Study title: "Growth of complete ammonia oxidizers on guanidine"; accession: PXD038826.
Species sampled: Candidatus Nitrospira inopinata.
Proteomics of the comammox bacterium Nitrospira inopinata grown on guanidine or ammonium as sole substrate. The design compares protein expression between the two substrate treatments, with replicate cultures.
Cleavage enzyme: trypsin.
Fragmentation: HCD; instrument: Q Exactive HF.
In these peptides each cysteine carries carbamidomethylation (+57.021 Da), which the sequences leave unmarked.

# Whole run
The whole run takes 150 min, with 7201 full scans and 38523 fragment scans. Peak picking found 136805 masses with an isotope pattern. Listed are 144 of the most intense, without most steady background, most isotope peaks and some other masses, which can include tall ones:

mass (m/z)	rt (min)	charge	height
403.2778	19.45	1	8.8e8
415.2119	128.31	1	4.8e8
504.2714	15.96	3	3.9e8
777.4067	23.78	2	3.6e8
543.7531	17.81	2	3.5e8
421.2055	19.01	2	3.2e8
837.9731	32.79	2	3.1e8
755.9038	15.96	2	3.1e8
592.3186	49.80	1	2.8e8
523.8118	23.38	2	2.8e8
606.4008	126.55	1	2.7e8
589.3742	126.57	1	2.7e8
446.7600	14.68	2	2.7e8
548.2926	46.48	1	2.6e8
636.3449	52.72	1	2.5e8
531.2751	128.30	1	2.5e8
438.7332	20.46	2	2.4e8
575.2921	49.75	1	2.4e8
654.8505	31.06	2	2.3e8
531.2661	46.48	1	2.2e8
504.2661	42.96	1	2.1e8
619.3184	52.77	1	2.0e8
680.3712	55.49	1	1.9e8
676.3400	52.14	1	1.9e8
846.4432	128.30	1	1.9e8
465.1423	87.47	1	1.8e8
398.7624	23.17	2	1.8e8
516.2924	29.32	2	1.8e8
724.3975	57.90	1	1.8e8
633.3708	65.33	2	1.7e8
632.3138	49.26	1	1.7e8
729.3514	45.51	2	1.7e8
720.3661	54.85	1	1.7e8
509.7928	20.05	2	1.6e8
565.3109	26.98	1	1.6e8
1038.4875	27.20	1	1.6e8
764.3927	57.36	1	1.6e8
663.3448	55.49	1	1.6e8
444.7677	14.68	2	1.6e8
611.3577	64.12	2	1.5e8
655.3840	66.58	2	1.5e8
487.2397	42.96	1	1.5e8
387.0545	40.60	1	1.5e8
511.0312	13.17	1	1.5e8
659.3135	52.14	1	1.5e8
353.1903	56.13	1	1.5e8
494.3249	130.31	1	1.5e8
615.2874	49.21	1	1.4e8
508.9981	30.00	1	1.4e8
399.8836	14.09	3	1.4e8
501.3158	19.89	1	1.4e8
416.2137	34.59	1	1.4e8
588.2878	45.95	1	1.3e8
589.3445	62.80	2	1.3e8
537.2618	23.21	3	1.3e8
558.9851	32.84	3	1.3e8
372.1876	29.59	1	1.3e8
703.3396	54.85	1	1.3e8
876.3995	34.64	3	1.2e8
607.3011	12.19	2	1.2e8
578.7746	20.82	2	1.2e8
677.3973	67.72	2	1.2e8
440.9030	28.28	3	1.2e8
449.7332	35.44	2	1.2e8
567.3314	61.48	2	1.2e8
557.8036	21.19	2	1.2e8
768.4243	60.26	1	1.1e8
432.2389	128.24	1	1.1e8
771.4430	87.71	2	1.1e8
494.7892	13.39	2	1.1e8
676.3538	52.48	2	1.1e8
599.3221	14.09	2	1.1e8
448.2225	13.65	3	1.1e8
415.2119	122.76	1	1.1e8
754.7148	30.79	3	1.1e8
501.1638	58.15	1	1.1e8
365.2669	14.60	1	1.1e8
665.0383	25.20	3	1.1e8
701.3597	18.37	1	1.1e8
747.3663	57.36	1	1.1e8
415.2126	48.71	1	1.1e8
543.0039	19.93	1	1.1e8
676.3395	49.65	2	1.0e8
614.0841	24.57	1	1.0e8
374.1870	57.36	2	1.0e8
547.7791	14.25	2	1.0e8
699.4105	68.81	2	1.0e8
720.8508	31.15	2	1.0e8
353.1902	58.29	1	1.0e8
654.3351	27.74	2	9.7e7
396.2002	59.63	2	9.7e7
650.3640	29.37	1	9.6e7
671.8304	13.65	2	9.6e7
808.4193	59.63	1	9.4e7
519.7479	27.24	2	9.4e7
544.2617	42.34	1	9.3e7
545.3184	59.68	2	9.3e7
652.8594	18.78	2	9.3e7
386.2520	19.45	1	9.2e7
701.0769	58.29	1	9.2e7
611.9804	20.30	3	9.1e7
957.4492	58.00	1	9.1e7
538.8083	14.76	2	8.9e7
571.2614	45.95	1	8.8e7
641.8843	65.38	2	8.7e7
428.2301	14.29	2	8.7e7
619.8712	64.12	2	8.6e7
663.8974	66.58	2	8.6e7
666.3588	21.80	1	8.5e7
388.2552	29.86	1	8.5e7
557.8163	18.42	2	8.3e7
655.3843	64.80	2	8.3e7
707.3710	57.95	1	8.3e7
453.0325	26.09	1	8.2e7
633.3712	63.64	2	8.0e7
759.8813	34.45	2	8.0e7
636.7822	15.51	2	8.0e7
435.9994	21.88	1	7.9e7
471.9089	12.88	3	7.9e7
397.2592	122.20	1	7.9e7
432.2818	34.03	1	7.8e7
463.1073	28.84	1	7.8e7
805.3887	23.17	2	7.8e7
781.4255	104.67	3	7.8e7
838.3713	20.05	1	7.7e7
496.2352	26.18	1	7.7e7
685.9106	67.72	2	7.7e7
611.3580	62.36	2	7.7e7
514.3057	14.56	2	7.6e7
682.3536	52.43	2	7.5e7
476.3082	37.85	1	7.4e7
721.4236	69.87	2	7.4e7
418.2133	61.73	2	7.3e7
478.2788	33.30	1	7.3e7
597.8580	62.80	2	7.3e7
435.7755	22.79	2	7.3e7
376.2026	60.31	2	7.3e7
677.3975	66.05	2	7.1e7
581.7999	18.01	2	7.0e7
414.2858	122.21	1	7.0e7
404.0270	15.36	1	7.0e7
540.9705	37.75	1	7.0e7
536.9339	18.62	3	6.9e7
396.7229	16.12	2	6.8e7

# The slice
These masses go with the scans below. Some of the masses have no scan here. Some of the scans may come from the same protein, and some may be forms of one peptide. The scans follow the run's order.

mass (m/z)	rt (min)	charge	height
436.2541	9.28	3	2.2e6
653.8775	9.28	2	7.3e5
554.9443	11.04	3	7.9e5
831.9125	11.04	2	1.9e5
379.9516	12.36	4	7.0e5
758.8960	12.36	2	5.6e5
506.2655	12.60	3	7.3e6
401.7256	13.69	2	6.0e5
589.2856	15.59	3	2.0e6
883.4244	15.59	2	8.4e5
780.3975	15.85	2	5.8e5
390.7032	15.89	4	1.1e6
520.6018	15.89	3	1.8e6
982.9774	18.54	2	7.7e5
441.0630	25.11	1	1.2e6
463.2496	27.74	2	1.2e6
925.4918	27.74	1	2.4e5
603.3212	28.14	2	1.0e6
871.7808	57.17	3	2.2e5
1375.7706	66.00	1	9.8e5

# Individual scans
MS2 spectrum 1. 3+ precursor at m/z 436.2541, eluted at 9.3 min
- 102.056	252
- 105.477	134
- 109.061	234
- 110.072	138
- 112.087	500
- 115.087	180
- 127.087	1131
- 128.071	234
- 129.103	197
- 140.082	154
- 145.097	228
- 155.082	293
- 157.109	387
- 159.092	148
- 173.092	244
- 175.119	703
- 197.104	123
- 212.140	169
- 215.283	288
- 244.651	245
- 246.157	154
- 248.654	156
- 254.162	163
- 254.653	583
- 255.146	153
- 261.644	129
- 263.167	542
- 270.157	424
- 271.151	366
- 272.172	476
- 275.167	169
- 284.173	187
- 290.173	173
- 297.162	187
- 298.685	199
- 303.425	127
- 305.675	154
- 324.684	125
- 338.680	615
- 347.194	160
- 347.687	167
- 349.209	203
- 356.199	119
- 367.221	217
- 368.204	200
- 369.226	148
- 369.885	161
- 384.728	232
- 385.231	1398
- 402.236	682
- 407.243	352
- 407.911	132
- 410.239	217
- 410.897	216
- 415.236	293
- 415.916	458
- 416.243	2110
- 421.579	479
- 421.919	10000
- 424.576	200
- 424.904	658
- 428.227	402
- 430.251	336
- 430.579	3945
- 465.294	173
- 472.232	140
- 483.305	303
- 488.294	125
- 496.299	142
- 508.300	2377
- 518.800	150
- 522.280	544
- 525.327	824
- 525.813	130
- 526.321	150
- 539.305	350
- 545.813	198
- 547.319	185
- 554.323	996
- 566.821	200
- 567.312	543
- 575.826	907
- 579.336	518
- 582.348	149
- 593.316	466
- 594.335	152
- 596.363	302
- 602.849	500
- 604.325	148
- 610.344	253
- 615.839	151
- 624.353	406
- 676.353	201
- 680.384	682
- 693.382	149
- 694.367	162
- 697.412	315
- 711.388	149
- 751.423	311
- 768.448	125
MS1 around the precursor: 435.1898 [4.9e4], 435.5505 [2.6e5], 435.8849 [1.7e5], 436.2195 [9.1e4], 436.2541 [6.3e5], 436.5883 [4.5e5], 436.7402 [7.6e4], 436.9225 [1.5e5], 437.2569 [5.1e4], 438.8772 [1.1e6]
Candidate: RGGPK(carb)ATAPRPR - 0.90
Source protein: Glycine--tRNA ligase alpha subunit (glyQ, A0A0S4KVG9, Candidatus Nitrospira)
Peaks accounted for: 112.087 (immonium R-NH3); 157.109 (y1-H2O); 175.119 (y1); 197.104 (b2-NH3); 254.162 (y2-H2O); 254.653 (y4-NH3++); 255.146 (y2-NH3); 261.644 (b5-NH3++); 263.167 (y4++); 270.157 (b5++); 271.151 (b3); 272.172 (y2); 290.173 (y5-NH3++); 297.162 (b6-NH3++); 298.685 (y5++); 305.675 (b6++); 347.194 (b7-H2O++); 347.687 (b7-NH3++); 349.209 (y6++); 356.199 (b7++); 368.204 (b4); 384.728 (y7++); 430.251 (prec-H2O+++); 430.579 (prec-NH3+++); 508.300 (y4-NH3); 518.800 (y9++); 522.280 (b5-NH3); 525.327 (y4); 539.305 (b5); 547.319 (y10++); 566.821 (b11++); 567.312 (y11-NH3++); 575.826 (y11++); 579.336 (y5-NH3); 582.348 (a6); 593.316 (b6-NH3); 596.363 (y5); 610.344 (b6); 680.384 (y6-NH3); 693.382 (b7-H2O); 694.367 (b7-NH3); 697.412 (y6); 711.388 (b7); 751.423 (y7-NH3); 768.448 (y7)

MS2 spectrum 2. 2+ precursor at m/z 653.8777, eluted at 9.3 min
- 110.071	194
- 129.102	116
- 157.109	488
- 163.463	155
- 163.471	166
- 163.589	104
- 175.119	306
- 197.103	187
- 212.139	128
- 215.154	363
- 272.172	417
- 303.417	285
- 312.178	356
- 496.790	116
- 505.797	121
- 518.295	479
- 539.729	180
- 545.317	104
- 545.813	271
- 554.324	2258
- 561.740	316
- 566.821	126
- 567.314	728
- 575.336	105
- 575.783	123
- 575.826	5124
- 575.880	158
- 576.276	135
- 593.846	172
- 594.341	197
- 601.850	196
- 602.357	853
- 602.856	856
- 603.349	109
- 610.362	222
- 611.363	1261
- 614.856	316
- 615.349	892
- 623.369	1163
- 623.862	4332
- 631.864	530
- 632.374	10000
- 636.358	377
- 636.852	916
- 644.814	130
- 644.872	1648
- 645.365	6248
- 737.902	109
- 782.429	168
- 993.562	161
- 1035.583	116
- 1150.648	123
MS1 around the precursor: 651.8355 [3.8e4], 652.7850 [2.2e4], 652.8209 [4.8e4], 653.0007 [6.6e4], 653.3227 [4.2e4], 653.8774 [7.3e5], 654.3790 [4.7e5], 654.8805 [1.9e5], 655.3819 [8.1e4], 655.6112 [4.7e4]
Candidate: no confident match

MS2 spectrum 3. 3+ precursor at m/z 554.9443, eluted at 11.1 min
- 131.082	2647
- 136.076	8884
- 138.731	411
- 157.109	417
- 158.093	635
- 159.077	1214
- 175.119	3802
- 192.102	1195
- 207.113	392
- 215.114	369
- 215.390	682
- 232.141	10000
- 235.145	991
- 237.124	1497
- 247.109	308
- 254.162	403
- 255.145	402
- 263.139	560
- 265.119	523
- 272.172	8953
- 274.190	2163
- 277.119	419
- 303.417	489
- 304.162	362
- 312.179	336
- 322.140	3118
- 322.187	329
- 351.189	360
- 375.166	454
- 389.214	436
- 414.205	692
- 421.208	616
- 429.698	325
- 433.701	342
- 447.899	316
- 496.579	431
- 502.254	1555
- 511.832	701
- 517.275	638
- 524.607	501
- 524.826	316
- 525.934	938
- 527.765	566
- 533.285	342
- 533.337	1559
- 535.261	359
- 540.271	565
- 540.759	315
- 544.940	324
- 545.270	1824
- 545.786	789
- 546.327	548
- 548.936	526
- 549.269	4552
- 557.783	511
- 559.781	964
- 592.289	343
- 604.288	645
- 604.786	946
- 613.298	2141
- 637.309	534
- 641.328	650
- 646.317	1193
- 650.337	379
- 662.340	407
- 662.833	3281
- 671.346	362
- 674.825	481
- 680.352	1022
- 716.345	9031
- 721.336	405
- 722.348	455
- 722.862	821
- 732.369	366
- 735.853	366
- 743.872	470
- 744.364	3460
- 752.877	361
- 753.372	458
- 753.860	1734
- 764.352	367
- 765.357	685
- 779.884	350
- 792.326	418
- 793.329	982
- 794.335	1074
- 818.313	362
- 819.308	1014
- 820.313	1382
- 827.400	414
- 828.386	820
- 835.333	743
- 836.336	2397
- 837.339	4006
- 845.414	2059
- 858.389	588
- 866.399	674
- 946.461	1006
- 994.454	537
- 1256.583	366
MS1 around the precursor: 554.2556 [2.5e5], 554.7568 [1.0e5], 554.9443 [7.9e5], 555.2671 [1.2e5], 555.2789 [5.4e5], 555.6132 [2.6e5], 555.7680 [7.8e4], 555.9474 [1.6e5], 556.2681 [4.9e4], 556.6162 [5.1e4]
Candidate: SAYVQPCRRPTDGR - 0.99
Source protein: Glycine--tRNA ligase alpha subunit (glyQ, A0A0S4KVG9, Candidatus Nitrospira)
Peaks accounted for: 131.082 (a2); 136.076 (immonium Y); 157.109 (y1-H2O); 158.093 (y1-NH3); 159.077 (b2); 175.119 (y1); 215.114 (y2-NH3); 232.141 (y2); 235.145 (int(YV-CO)); 254.162 (int(RP)); 263.139 (int(YV)); 322.140 (b3); 351.189 (y6++); 421.208 (b4); 447.899 (y11+++); 502.254 (y12+++); 525.934 (y13+++); 545.270 (y5); 548.936 (prec-H2O+++); 549.269 (b5); 557.783 (y9++); 559.781 (b9++); 613.298 (y10-NH3++); 646.317 (b6); 662.340 (y11-H2O++); 662.833 (y11-NH3++); 671.346 (y11++); 716.345 (b12++); 735.853 (b13-H2O++); 743.872 (y12-H2O++); 744.364 (y12-NH3++); 752.877 (y12++); 753.372 (y12++ isotope); 779.884 (y13-NH3++)

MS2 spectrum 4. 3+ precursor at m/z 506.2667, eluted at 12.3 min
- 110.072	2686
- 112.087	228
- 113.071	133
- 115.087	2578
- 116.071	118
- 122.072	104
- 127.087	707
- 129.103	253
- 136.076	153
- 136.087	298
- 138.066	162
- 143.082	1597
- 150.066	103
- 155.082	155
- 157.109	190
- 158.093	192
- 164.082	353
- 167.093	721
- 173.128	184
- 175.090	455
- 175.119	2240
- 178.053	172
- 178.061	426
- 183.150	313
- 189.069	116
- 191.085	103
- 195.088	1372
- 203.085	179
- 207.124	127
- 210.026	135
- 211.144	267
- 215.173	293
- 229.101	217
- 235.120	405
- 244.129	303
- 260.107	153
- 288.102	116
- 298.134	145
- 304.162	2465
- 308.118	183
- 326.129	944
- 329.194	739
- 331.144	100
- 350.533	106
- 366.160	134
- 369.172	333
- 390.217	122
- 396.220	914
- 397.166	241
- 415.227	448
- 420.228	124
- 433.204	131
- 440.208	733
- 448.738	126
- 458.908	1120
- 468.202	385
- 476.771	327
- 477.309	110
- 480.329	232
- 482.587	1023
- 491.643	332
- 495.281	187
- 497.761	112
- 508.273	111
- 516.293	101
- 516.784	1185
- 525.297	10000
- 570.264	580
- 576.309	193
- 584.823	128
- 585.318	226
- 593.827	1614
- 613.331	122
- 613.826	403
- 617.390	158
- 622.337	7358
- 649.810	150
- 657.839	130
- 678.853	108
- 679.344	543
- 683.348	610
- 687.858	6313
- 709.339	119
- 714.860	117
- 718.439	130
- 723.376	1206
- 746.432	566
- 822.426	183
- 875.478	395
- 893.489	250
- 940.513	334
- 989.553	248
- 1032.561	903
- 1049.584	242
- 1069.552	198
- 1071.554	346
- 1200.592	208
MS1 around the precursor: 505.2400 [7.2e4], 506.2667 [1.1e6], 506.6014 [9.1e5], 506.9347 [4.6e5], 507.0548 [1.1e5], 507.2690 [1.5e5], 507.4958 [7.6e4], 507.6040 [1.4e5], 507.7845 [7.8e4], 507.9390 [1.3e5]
Candidate: AAMGHPLLRHEER - 0.99
Source protein: Glycine--tRNA ligase alpha subunit (glyQ, A0A0S4KVG9, Candidatus Nitrospira)
Peaks accounted for: 110.072 (immonium H); 112.087 (immonium R-NH3); 115.087 (a2); 143.082 (b2); 157.109 (y1-H2O); 158.093 (y1-NH3); 167.093 (int(GH-CO)); 175.090 (int(AM-CO)); 175.119 (y1); 183.150 (int(PL-CO)); 189.069 (int(MG)); 195.088 (int(GH)); 203.085 (int(AM)); 207.124 (int(HP-CO)); 211.144 (int(PL)); 235.120 (int(HP)); 260.107 (int(AMG)); 304.162 (y2); 326.129 (int(MGH)); 331.144 (b4); 396.220 (b8++); 397.166 (int(AMGH)); 415.227 (y10+++); 420.228 (y6++); 433.204 (y3); 440.208 (a5); 458.908 (y11+++); 468.202 (b5); 476.771 (y7++); 480.329 (int(PLLR)); 482.587 (y12+++); 516.293 (y8-H2O++); 516.784 (y8-NH3++); 525.297 (y8++); 570.264 (y4); 584.823 (y9-H2O++); 585.318 (y9-NH3++); 593.827 (y9++); 613.331 (y10-H2O++); 613.826 (y10-NH3++); 617.390 (int(PLLRH)); 622.337 (y10++); 678.853 (y11-H2O++); 679.344 (y11-NH3++); 687.858 (y11++); 709.339 (y5-NH3); 714.860 (y12-NH3++); 723.376 (y12++); 746.432 (int(PLLRHE)); 822.426 (y6-NH3); 1032.561 (y8-NH3); 1049.584 (y8)

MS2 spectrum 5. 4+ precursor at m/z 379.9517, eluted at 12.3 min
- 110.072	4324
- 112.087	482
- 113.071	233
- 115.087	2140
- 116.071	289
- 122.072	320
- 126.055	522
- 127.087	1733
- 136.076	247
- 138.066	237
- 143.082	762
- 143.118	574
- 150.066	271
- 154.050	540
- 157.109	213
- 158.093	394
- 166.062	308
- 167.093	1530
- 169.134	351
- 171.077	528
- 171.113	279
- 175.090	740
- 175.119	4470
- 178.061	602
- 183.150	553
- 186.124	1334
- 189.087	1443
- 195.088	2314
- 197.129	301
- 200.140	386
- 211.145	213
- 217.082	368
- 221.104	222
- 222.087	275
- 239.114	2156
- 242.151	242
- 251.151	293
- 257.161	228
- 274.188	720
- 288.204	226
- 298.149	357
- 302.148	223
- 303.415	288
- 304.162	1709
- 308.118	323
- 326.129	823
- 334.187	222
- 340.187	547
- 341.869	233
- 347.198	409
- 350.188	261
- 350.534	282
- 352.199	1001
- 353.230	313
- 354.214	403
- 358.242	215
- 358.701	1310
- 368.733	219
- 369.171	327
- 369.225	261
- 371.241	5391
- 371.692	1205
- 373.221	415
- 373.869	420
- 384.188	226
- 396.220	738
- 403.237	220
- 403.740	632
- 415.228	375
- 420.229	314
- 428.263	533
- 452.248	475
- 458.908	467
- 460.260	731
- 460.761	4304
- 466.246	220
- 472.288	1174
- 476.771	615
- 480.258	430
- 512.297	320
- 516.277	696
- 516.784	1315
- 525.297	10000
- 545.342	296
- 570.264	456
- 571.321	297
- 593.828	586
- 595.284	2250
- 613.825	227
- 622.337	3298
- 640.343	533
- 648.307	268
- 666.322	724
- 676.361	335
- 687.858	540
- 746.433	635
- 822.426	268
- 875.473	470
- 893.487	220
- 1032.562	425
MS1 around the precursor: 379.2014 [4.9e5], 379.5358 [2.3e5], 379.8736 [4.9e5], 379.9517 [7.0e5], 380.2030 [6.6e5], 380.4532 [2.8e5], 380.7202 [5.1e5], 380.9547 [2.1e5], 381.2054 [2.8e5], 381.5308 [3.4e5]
The same neutral mass as scan 4, at another charge and at about the same time. Shared peaks include scan 4's y6++, y7++, y8++, y9++, y10++, y10+++, y11++ and y11+++.
Candidate: AAMGHPLLRHEER - 0.99
Source protein: Glycine--tRNA ligase alpha subunit (glyQ, A0A0S4KVG9, Candidatus Nitrospira)
Peaks accounted for: 110.072 (immonium H); 112.087 (immonium R-NH3); 115.087 (a2); 143.082 (b2); 157.109 (y1-H2O); 158.093 (y1-NH3); 175.119 (y1); 304.162 (y2); 326.129 (int(MGH)); 350.534 (y8+++); 396.220 (b8++); 415.228 (y10+++); 420.229 (y6++); 458.908 (y11+++); 476.771 (y7++); 516.784 (y8-NH3++); 525.297 (y8++); 570.264 (y4); 593.828 (y9++); 613.825 (y10-NH3++); 622.337 (y10++); 687.858 (y11++); 746.433 (int(PLLRHE)); 822.426 (y6-NH3); 1032.562 (y8-NH3)

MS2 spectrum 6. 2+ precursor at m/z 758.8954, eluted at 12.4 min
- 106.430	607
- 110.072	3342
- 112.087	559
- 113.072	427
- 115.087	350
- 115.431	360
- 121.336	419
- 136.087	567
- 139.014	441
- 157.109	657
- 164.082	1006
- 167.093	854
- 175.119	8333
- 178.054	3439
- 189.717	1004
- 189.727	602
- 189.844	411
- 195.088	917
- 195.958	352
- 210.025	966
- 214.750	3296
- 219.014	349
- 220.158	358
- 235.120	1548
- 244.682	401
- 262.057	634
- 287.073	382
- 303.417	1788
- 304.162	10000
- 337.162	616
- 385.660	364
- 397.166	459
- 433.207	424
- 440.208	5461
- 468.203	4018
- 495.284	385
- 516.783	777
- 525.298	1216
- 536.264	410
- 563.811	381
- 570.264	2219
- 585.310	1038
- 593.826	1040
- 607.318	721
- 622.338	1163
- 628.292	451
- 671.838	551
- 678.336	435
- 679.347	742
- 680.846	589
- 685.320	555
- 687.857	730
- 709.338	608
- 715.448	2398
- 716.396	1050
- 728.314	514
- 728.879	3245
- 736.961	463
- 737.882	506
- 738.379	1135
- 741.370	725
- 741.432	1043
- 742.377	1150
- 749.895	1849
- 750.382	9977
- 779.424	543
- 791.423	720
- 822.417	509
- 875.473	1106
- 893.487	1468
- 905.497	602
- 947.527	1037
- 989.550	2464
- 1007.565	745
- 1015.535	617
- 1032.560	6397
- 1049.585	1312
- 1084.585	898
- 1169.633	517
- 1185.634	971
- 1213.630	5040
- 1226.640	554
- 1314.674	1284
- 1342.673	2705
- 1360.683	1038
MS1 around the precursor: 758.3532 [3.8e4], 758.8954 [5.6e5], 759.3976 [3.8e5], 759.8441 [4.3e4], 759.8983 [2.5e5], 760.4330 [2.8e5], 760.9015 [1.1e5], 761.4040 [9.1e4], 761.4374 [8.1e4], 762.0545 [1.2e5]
Same neutral mass as scan 5, at another charge and at about the same time. The peaks in common include scan 5's y1, y2, y4, y8++, y9++, y10++ and y11++.
Candidate: AAMGHPLLRHEER - 0.99
Source protein: Glycine--tRNA ligase alpha subunit (glyQ, A0A0S4KVG9, Candidatus Nitrospira)
Peaks accounted for: 110.072 (immonium H); 112.087 (immonium R-NH3); 115.087 (a2); 157.109 (y1-H2O); 167.093 (int(GH-CO)); 175.119 (y1); 195.088 (int(GH)); 235.120 (int(HP)); 304.162 (y2); 397.166 (int(AMGH)); 433.207 (y3); 440.208 (a5); 468.203 (b5); 516.783 (y8-NH3++); 525.298 (y8++); 570.264 (y4); 585.310 (y9-NH3++); 593.826 (y9++); 607.318 (b11++); 622.338 (y10++); 671.838 (b12++); 678.336 (b7); 679.347 (y11-NH3++); 687.857 (y11++); 709.338 (y5-NH3); 749.895 (prec-H2O++); 750.382 (prec-NH3++); 791.423 (b8); 822.417 (y6-NH3); 947.527 (b9); 1032.560 (y8-NH3); 1049.585 (y8); 1084.585 (b10); 1185.634 (a11); 1213.630 (b11); 1226.640 (y10-NH3); 1314.674 (a12); 1342.673 (b12)

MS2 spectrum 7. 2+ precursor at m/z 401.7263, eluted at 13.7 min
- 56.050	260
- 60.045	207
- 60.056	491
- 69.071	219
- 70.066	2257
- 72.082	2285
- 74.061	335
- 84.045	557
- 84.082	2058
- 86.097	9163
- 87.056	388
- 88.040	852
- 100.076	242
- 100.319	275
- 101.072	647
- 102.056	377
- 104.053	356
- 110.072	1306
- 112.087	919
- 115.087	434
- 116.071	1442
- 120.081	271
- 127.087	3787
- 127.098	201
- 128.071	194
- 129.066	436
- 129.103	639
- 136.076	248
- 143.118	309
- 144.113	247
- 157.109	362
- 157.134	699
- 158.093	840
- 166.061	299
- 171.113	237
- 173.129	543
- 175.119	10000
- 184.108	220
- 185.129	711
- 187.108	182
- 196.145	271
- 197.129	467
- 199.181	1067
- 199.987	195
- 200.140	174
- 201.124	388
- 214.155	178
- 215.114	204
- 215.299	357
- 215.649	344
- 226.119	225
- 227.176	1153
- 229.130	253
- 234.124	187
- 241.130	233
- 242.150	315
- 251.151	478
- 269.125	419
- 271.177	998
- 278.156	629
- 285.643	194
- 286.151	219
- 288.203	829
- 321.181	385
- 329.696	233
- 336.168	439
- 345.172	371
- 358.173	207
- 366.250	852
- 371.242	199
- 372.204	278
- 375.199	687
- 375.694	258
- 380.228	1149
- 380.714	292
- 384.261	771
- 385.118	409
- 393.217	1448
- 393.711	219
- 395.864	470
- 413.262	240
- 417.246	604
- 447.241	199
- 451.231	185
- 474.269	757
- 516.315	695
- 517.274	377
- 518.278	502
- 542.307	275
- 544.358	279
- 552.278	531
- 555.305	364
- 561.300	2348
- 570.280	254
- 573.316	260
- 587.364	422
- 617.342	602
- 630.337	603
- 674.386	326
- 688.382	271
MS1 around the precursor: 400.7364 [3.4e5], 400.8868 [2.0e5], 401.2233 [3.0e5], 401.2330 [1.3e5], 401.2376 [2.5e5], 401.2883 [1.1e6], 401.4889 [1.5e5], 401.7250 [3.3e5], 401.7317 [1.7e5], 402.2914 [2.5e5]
Candidate: GAISVAER - 0.95
Source protein: Glycine--tRNA ligase alpha subunit (glyQ, A0A0S4KVG9, Candidatus Nitrospira)
Peaks accounted for: 60.045 (immonium S); 72.082 (immonium V); 84.045 (immonium E-H2O); 86.097 (immonium L/I); 101.072 (a2); 102.056 (immonium E); 112.087 (immonium R-NH3); 129.066 (b2); 143.118 (int(VA-CO)); 157.109 (y1-H2O); 157.134 (int(AI-CO)); 158.093 (y1-NH3); 171.113 (int(VA)); 173.129 (int(IS-CO)); 175.119 (y1); 185.129 (int(AI)); 187.108 (int(SV)); 201.124 (int(IS)); 214.155 (a3); 242.150 (b3); 286.151 (y2-H2O); 358.173 (y3-NH3); 375.199 (y3); 474.269 (y4); 561.300 (y5); 674.386 (y6)

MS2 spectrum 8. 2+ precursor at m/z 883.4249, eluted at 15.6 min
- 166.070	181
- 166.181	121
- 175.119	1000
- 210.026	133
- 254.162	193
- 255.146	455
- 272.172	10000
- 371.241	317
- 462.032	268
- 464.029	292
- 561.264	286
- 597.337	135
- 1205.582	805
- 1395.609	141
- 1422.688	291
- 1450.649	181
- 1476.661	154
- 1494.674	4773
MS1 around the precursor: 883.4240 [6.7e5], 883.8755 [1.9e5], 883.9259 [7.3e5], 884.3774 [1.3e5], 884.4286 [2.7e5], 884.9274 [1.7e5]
Candidate: ITRPETGTAYDSSDPR - 0.90
Source protein: PKD/Chitinase domain-containing protein (NITINOP_1976, A0A0S4KX01, Candidatus Nitrospira)
Peaks accounted for: 175.119 (y1); 254.162 (y2-H2O); 255.146 (y2-NH3); 272.172 (y2); 371.241 (b3); 561.264 (y5); 597.337 (b5); 1205.582 (b11); 1395.609 (y13); 1476.661 (b14-H2O); 1494.674 (b14)

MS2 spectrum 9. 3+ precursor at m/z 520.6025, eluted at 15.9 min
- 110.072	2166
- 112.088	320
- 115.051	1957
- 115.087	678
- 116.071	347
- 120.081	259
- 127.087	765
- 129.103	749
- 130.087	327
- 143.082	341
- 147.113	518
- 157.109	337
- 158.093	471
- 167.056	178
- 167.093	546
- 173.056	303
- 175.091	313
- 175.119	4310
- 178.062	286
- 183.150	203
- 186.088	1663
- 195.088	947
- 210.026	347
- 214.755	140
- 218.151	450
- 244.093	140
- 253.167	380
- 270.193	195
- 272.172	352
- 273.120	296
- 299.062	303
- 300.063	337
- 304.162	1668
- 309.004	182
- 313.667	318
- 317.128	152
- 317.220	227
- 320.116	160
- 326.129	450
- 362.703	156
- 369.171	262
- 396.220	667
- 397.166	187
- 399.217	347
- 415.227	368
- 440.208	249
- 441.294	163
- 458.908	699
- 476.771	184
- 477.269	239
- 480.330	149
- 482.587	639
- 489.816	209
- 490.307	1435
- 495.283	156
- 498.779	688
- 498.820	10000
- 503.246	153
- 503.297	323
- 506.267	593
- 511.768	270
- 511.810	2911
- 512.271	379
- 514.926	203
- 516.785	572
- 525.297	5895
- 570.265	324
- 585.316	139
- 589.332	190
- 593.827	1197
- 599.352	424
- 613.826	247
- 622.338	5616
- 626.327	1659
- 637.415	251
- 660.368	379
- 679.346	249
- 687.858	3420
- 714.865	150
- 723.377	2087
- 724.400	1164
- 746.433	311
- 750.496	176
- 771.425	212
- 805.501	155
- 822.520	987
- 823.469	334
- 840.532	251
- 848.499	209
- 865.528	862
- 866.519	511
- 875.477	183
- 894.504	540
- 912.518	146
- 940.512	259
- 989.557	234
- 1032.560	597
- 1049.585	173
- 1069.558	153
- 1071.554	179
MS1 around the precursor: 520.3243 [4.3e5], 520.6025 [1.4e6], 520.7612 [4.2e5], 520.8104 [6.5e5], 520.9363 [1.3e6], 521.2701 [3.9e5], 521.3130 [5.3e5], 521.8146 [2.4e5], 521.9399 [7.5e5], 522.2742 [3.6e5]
Compared with scan 4, the neutral mass is about 43.01 Da heavier. Recurring here: that scan's y8++, y9++, y10++, y10+++, y11++, y11+++, y12++ and y12+++. Shifted by that mass: that scan's b2 to 186.088.
Candidate: (carb)-AAMGHPLLRHEER - 0.90
Source protein: Glycine--tRNA ligase alpha subunit (glyQ, A0A0S4KVG9, Candidatus Nitrospira)
Peaks accounted for: 110.072 (immonium H); 112.088 (immonium R-NH3); 115.051 (b1); 157.109 (y1-H2O); 158.093 (a2); 167.093 (int(GH-CO)); 175.119 (y1); 186.088 (b2); 195.088 (int(GH)); 270.193 (int(LR)); 304.162 (y2); 317.128 (b3); 326.129 (int(MGH)); 397.166 (int(AMGH)); 415.227 (y10+++); 458.908 (y11+++); 476.771 (y7++); 480.330 (int(PLLR)); 482.587 (y12+++); 514.926 (prec-NH3+++); 516.785 (y8-NH3++); 525.297 (y8++); 570.265 (y4); 585.316 (y9-NH3++); 593.827 (y9++); 613.826 (y10-NH3++); 622.338 (y10++); 679.346 (y11-NH3++); 687.858 (y11++); 714.865 (y12-NH3++); 723.377 (y12++); 746.433 (int(PLLRHE)); 1032.560 (y8-NH3); 1049.585 (y8)

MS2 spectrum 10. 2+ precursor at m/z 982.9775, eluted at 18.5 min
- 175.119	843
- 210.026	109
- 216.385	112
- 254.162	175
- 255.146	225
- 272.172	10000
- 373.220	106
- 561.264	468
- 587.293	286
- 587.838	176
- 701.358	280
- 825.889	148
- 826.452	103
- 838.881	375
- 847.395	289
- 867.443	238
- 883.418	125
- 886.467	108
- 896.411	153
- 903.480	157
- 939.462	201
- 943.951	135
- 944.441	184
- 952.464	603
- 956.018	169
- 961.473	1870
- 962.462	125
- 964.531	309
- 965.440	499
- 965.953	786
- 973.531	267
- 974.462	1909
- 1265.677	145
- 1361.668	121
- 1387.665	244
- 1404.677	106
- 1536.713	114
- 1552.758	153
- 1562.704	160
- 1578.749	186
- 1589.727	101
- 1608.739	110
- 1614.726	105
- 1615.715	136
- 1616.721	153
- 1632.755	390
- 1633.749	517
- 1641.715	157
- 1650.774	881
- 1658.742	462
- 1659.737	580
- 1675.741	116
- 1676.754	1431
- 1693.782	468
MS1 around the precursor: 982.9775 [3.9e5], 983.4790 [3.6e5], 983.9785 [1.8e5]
Candidate: (carb)-RITRPETGTAYDSSDPR - 0.30
Source protein: PKD/Chitinase domain-containing protein (NITINOP_1976, A0A0S4KX01, Candidatus Nitrospira), if the peptide is right
Peaks accounted for: 175.119 (y1); 254.162 (y2-H2O); 255.146 (y2-NH3); 272.172 (y2); 561.264 (y5); 838.881 (b15-NH3++); 847.395 (b15++); 883.418 (y16++); 974.462 (prec-NH3++); 1387.665 (b12-NH3); 1404.677 (b12); 1578.749 (b14); 1676.754 (b15-NH3); 1693.782 (b15)

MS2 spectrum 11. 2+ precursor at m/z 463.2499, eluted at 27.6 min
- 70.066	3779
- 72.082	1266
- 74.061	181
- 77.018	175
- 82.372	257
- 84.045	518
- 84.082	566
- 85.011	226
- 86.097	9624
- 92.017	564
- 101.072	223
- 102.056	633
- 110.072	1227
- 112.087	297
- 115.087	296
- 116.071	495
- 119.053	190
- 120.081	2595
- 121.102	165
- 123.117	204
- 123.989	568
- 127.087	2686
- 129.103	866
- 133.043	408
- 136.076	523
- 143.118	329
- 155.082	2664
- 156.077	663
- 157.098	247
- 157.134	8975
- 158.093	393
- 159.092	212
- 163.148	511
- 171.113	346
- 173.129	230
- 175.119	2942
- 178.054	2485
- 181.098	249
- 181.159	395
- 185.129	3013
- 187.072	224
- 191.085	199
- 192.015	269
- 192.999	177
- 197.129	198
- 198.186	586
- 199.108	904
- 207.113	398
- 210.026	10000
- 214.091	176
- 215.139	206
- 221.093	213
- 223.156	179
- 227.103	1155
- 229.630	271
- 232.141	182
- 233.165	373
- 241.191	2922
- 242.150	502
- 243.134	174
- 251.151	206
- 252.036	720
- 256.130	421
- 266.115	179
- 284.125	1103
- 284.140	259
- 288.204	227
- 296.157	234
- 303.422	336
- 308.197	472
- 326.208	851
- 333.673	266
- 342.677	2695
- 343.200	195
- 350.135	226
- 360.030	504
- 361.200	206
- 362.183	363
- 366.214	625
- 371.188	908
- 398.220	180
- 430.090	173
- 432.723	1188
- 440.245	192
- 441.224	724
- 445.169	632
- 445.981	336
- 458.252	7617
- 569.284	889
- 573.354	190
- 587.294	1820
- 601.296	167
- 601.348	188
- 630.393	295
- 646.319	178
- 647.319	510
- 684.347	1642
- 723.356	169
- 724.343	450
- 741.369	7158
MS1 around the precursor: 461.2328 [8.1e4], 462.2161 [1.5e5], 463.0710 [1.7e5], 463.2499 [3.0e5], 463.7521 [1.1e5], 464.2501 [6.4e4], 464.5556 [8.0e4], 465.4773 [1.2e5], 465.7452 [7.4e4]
Candidate: ALGPEPWR - 0.99
Source protein: Glycine--tRNA ligase alpha subunit (glyQ, A0A0S4KVG9, Candidatus Nitrospira)
Peaks accounted for: 70.066 (immonium P); 84.045 (immonium E-H2O); 86.097 (immonium L/I); 102.056 (immonium E); 112.087 (immonium R-NH3); 127.087 (int(GP-CO)); 143.118 (int(LG-CO)); 155.082 (int(GP)); 157.134 (a2); 158.093 (y1-NH3); 159.092 (immonium W); 171.113 (int(LG)); 175.119 (y1); 185.129 (b2); 199.108 (int(PE-CO)); 227.103 (int(PE)); 242.150 (b3); 266.115 (int(GPE-H2O)); 284.125 (int(GPE)); 284.140 (int(PW)); 333.673 (y5-H2O++); 342.677 (y5++); 361.200 (y2); 362.183 (y6-H2O++); 371.188 (y6++); 440.245 (y3-H2O); 441.224 (y3-NH3); 458.252 (y3); 569.284 (y4-H2O); 587.294 (y4); 684.347 (y5); 723.356 (y6-H2O); 724.343 (y6-NH3); 741.369 (y6)

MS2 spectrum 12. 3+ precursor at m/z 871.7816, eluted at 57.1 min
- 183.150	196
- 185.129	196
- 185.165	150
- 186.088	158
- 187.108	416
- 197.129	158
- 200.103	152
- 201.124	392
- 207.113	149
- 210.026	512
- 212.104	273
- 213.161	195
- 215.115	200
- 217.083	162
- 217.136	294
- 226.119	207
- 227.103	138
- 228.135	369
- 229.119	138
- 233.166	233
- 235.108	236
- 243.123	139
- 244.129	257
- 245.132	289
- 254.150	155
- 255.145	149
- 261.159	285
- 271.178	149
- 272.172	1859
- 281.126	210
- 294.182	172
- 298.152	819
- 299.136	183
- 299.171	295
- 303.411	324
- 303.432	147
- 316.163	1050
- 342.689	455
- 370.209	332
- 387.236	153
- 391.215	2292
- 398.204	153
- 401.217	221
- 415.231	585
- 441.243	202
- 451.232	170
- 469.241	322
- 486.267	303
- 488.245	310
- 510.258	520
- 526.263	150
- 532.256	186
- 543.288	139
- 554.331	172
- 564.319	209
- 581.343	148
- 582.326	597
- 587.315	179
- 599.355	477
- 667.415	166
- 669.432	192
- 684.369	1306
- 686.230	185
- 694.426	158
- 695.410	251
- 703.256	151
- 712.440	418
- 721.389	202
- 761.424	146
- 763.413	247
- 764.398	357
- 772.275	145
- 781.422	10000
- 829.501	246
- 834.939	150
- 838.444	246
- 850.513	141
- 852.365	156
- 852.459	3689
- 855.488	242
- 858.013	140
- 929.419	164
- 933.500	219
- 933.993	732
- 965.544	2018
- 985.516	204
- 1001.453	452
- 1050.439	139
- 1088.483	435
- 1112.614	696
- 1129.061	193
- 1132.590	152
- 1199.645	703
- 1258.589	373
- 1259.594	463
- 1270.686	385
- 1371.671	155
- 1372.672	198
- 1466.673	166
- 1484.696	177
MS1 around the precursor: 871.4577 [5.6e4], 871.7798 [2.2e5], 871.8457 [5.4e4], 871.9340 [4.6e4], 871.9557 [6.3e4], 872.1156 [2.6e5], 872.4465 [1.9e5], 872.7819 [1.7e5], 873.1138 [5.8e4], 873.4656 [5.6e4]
Candidate: GSK(carb)VALLDADNSEASFLAPPVSEPR - 0.85
Source protein: PKD/Chitinase domain-containing protein (NITINOP_1976, A0A0S4KX01, Candidatus Nitrospira)
Peaks accounted for: 185.129 (int(AL)); 187.108 (int(VS)); 197.129 (int(PV)); 201.124 (int(LD-CO)); 207.113 (int(SF-CO)); 217.083 (int(SE)); 227.103 (int(EP)); 229.119 (int(LD)); 233.166 (int(FL-CO)); 235.108 (int(SF)); 255.145 (y2-NH3); 261.159 (int(FL)); 271.178 (int(K(carb)V)); 272.172 (y2); 294.182 (int(PPV)); 298.152 (b3-H2O); 299.136 (b3-NH3); 316.163 (b3); 342.689 (y6++); 387.236 (a4); 391.215 (y7++); 398.204 (b4-NH3); 401.217 (y3); 415.231 (b4); 441.243 (b9-NH3++); 469.241 (b5-NH3); 486.267 (b5); 488.245 (y4); 510.258 (int(PPVSE)); 581.343 (b6-H2O); 582.326 (b6-NH3); 587.315 (y5); 599.355 (b6); 684.369 (y6); 694.426 (b7-H2O); 695.410 (b7-NH3); 712.440 (b7); 763.413 (y7-H2O); 764.398 (y7-NH3); 781.422 (y7); 852.459 (y8); 965.544 (y9); 1112.614 (y10); 1199.645 (y11); 1270.686 (y12); 1484.696 (b15-NH3)

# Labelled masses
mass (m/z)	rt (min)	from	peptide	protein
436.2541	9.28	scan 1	RGGPK(carb)ATAPRPR	glyQ
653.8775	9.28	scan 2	unknown	-
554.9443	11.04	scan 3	SAYVQPCRRPTDGR	glyQ
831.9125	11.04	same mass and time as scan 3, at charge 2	SAYVQPCRRPTDGR	glyQ
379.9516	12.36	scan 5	AAMGHPLLRHEER	glyQ
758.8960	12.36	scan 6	AAMGHPLLRHEER	glyQ
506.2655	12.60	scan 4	AAMGHPLLRHEER	glyQ
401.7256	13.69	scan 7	GAISVAER	glyQ
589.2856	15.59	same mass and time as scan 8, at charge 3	ITRPETGTAYDSSDPR	PKD/Chitinase domain-containing protein (A0A0S4KX01)
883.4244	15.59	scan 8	ITRPETGTAYDSSDPR	PKD/Chitinase domain-containing protein (A0A0S4KX01)
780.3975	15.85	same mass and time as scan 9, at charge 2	(carb)-AAMGHPLLRHEER	glyQ
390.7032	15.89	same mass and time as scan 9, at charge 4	(carb)-AAMGHPLLRHEER	glyQ
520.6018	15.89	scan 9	(carb)-AAMGHPLLRHEER	glyQ
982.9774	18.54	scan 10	(carb)-RITRPETGTAYDSSDPR (only a guess)	PKD/Chitinase domain-containing protein (A0A0S4KX01), if the peptide is right
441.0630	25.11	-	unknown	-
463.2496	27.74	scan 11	ALGPEPWR	glyQ
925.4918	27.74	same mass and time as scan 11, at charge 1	ALGPEPWR	glyQ
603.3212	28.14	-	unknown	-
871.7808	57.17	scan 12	GSK(carb)VALLDADNSEASFLAPPVSEPR	PKD/Chitinase domain-containing protein (A0A0S4KX01)
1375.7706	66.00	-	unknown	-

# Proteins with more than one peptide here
- Scans 1, 3, 4, 5, 6, 7, 9 and 11: 5 peptides of Glycine--tRNA ligase alpha subunit (glyQ, A0A0S4KVG9, Candidatus Nitrospira). These scans cover residues 42-63, 253-260 and 283-307 of its 313 residues.
- Scans 8 and 12: 2 peptides of PKD/Chitinase domain-containing protein (NITINOP_1976, A0A0S4KX01, Candidatus Nitrospira). These scans cover residues 202-217 and 302-326 of its 353 residues. Scan 10 may belong here too.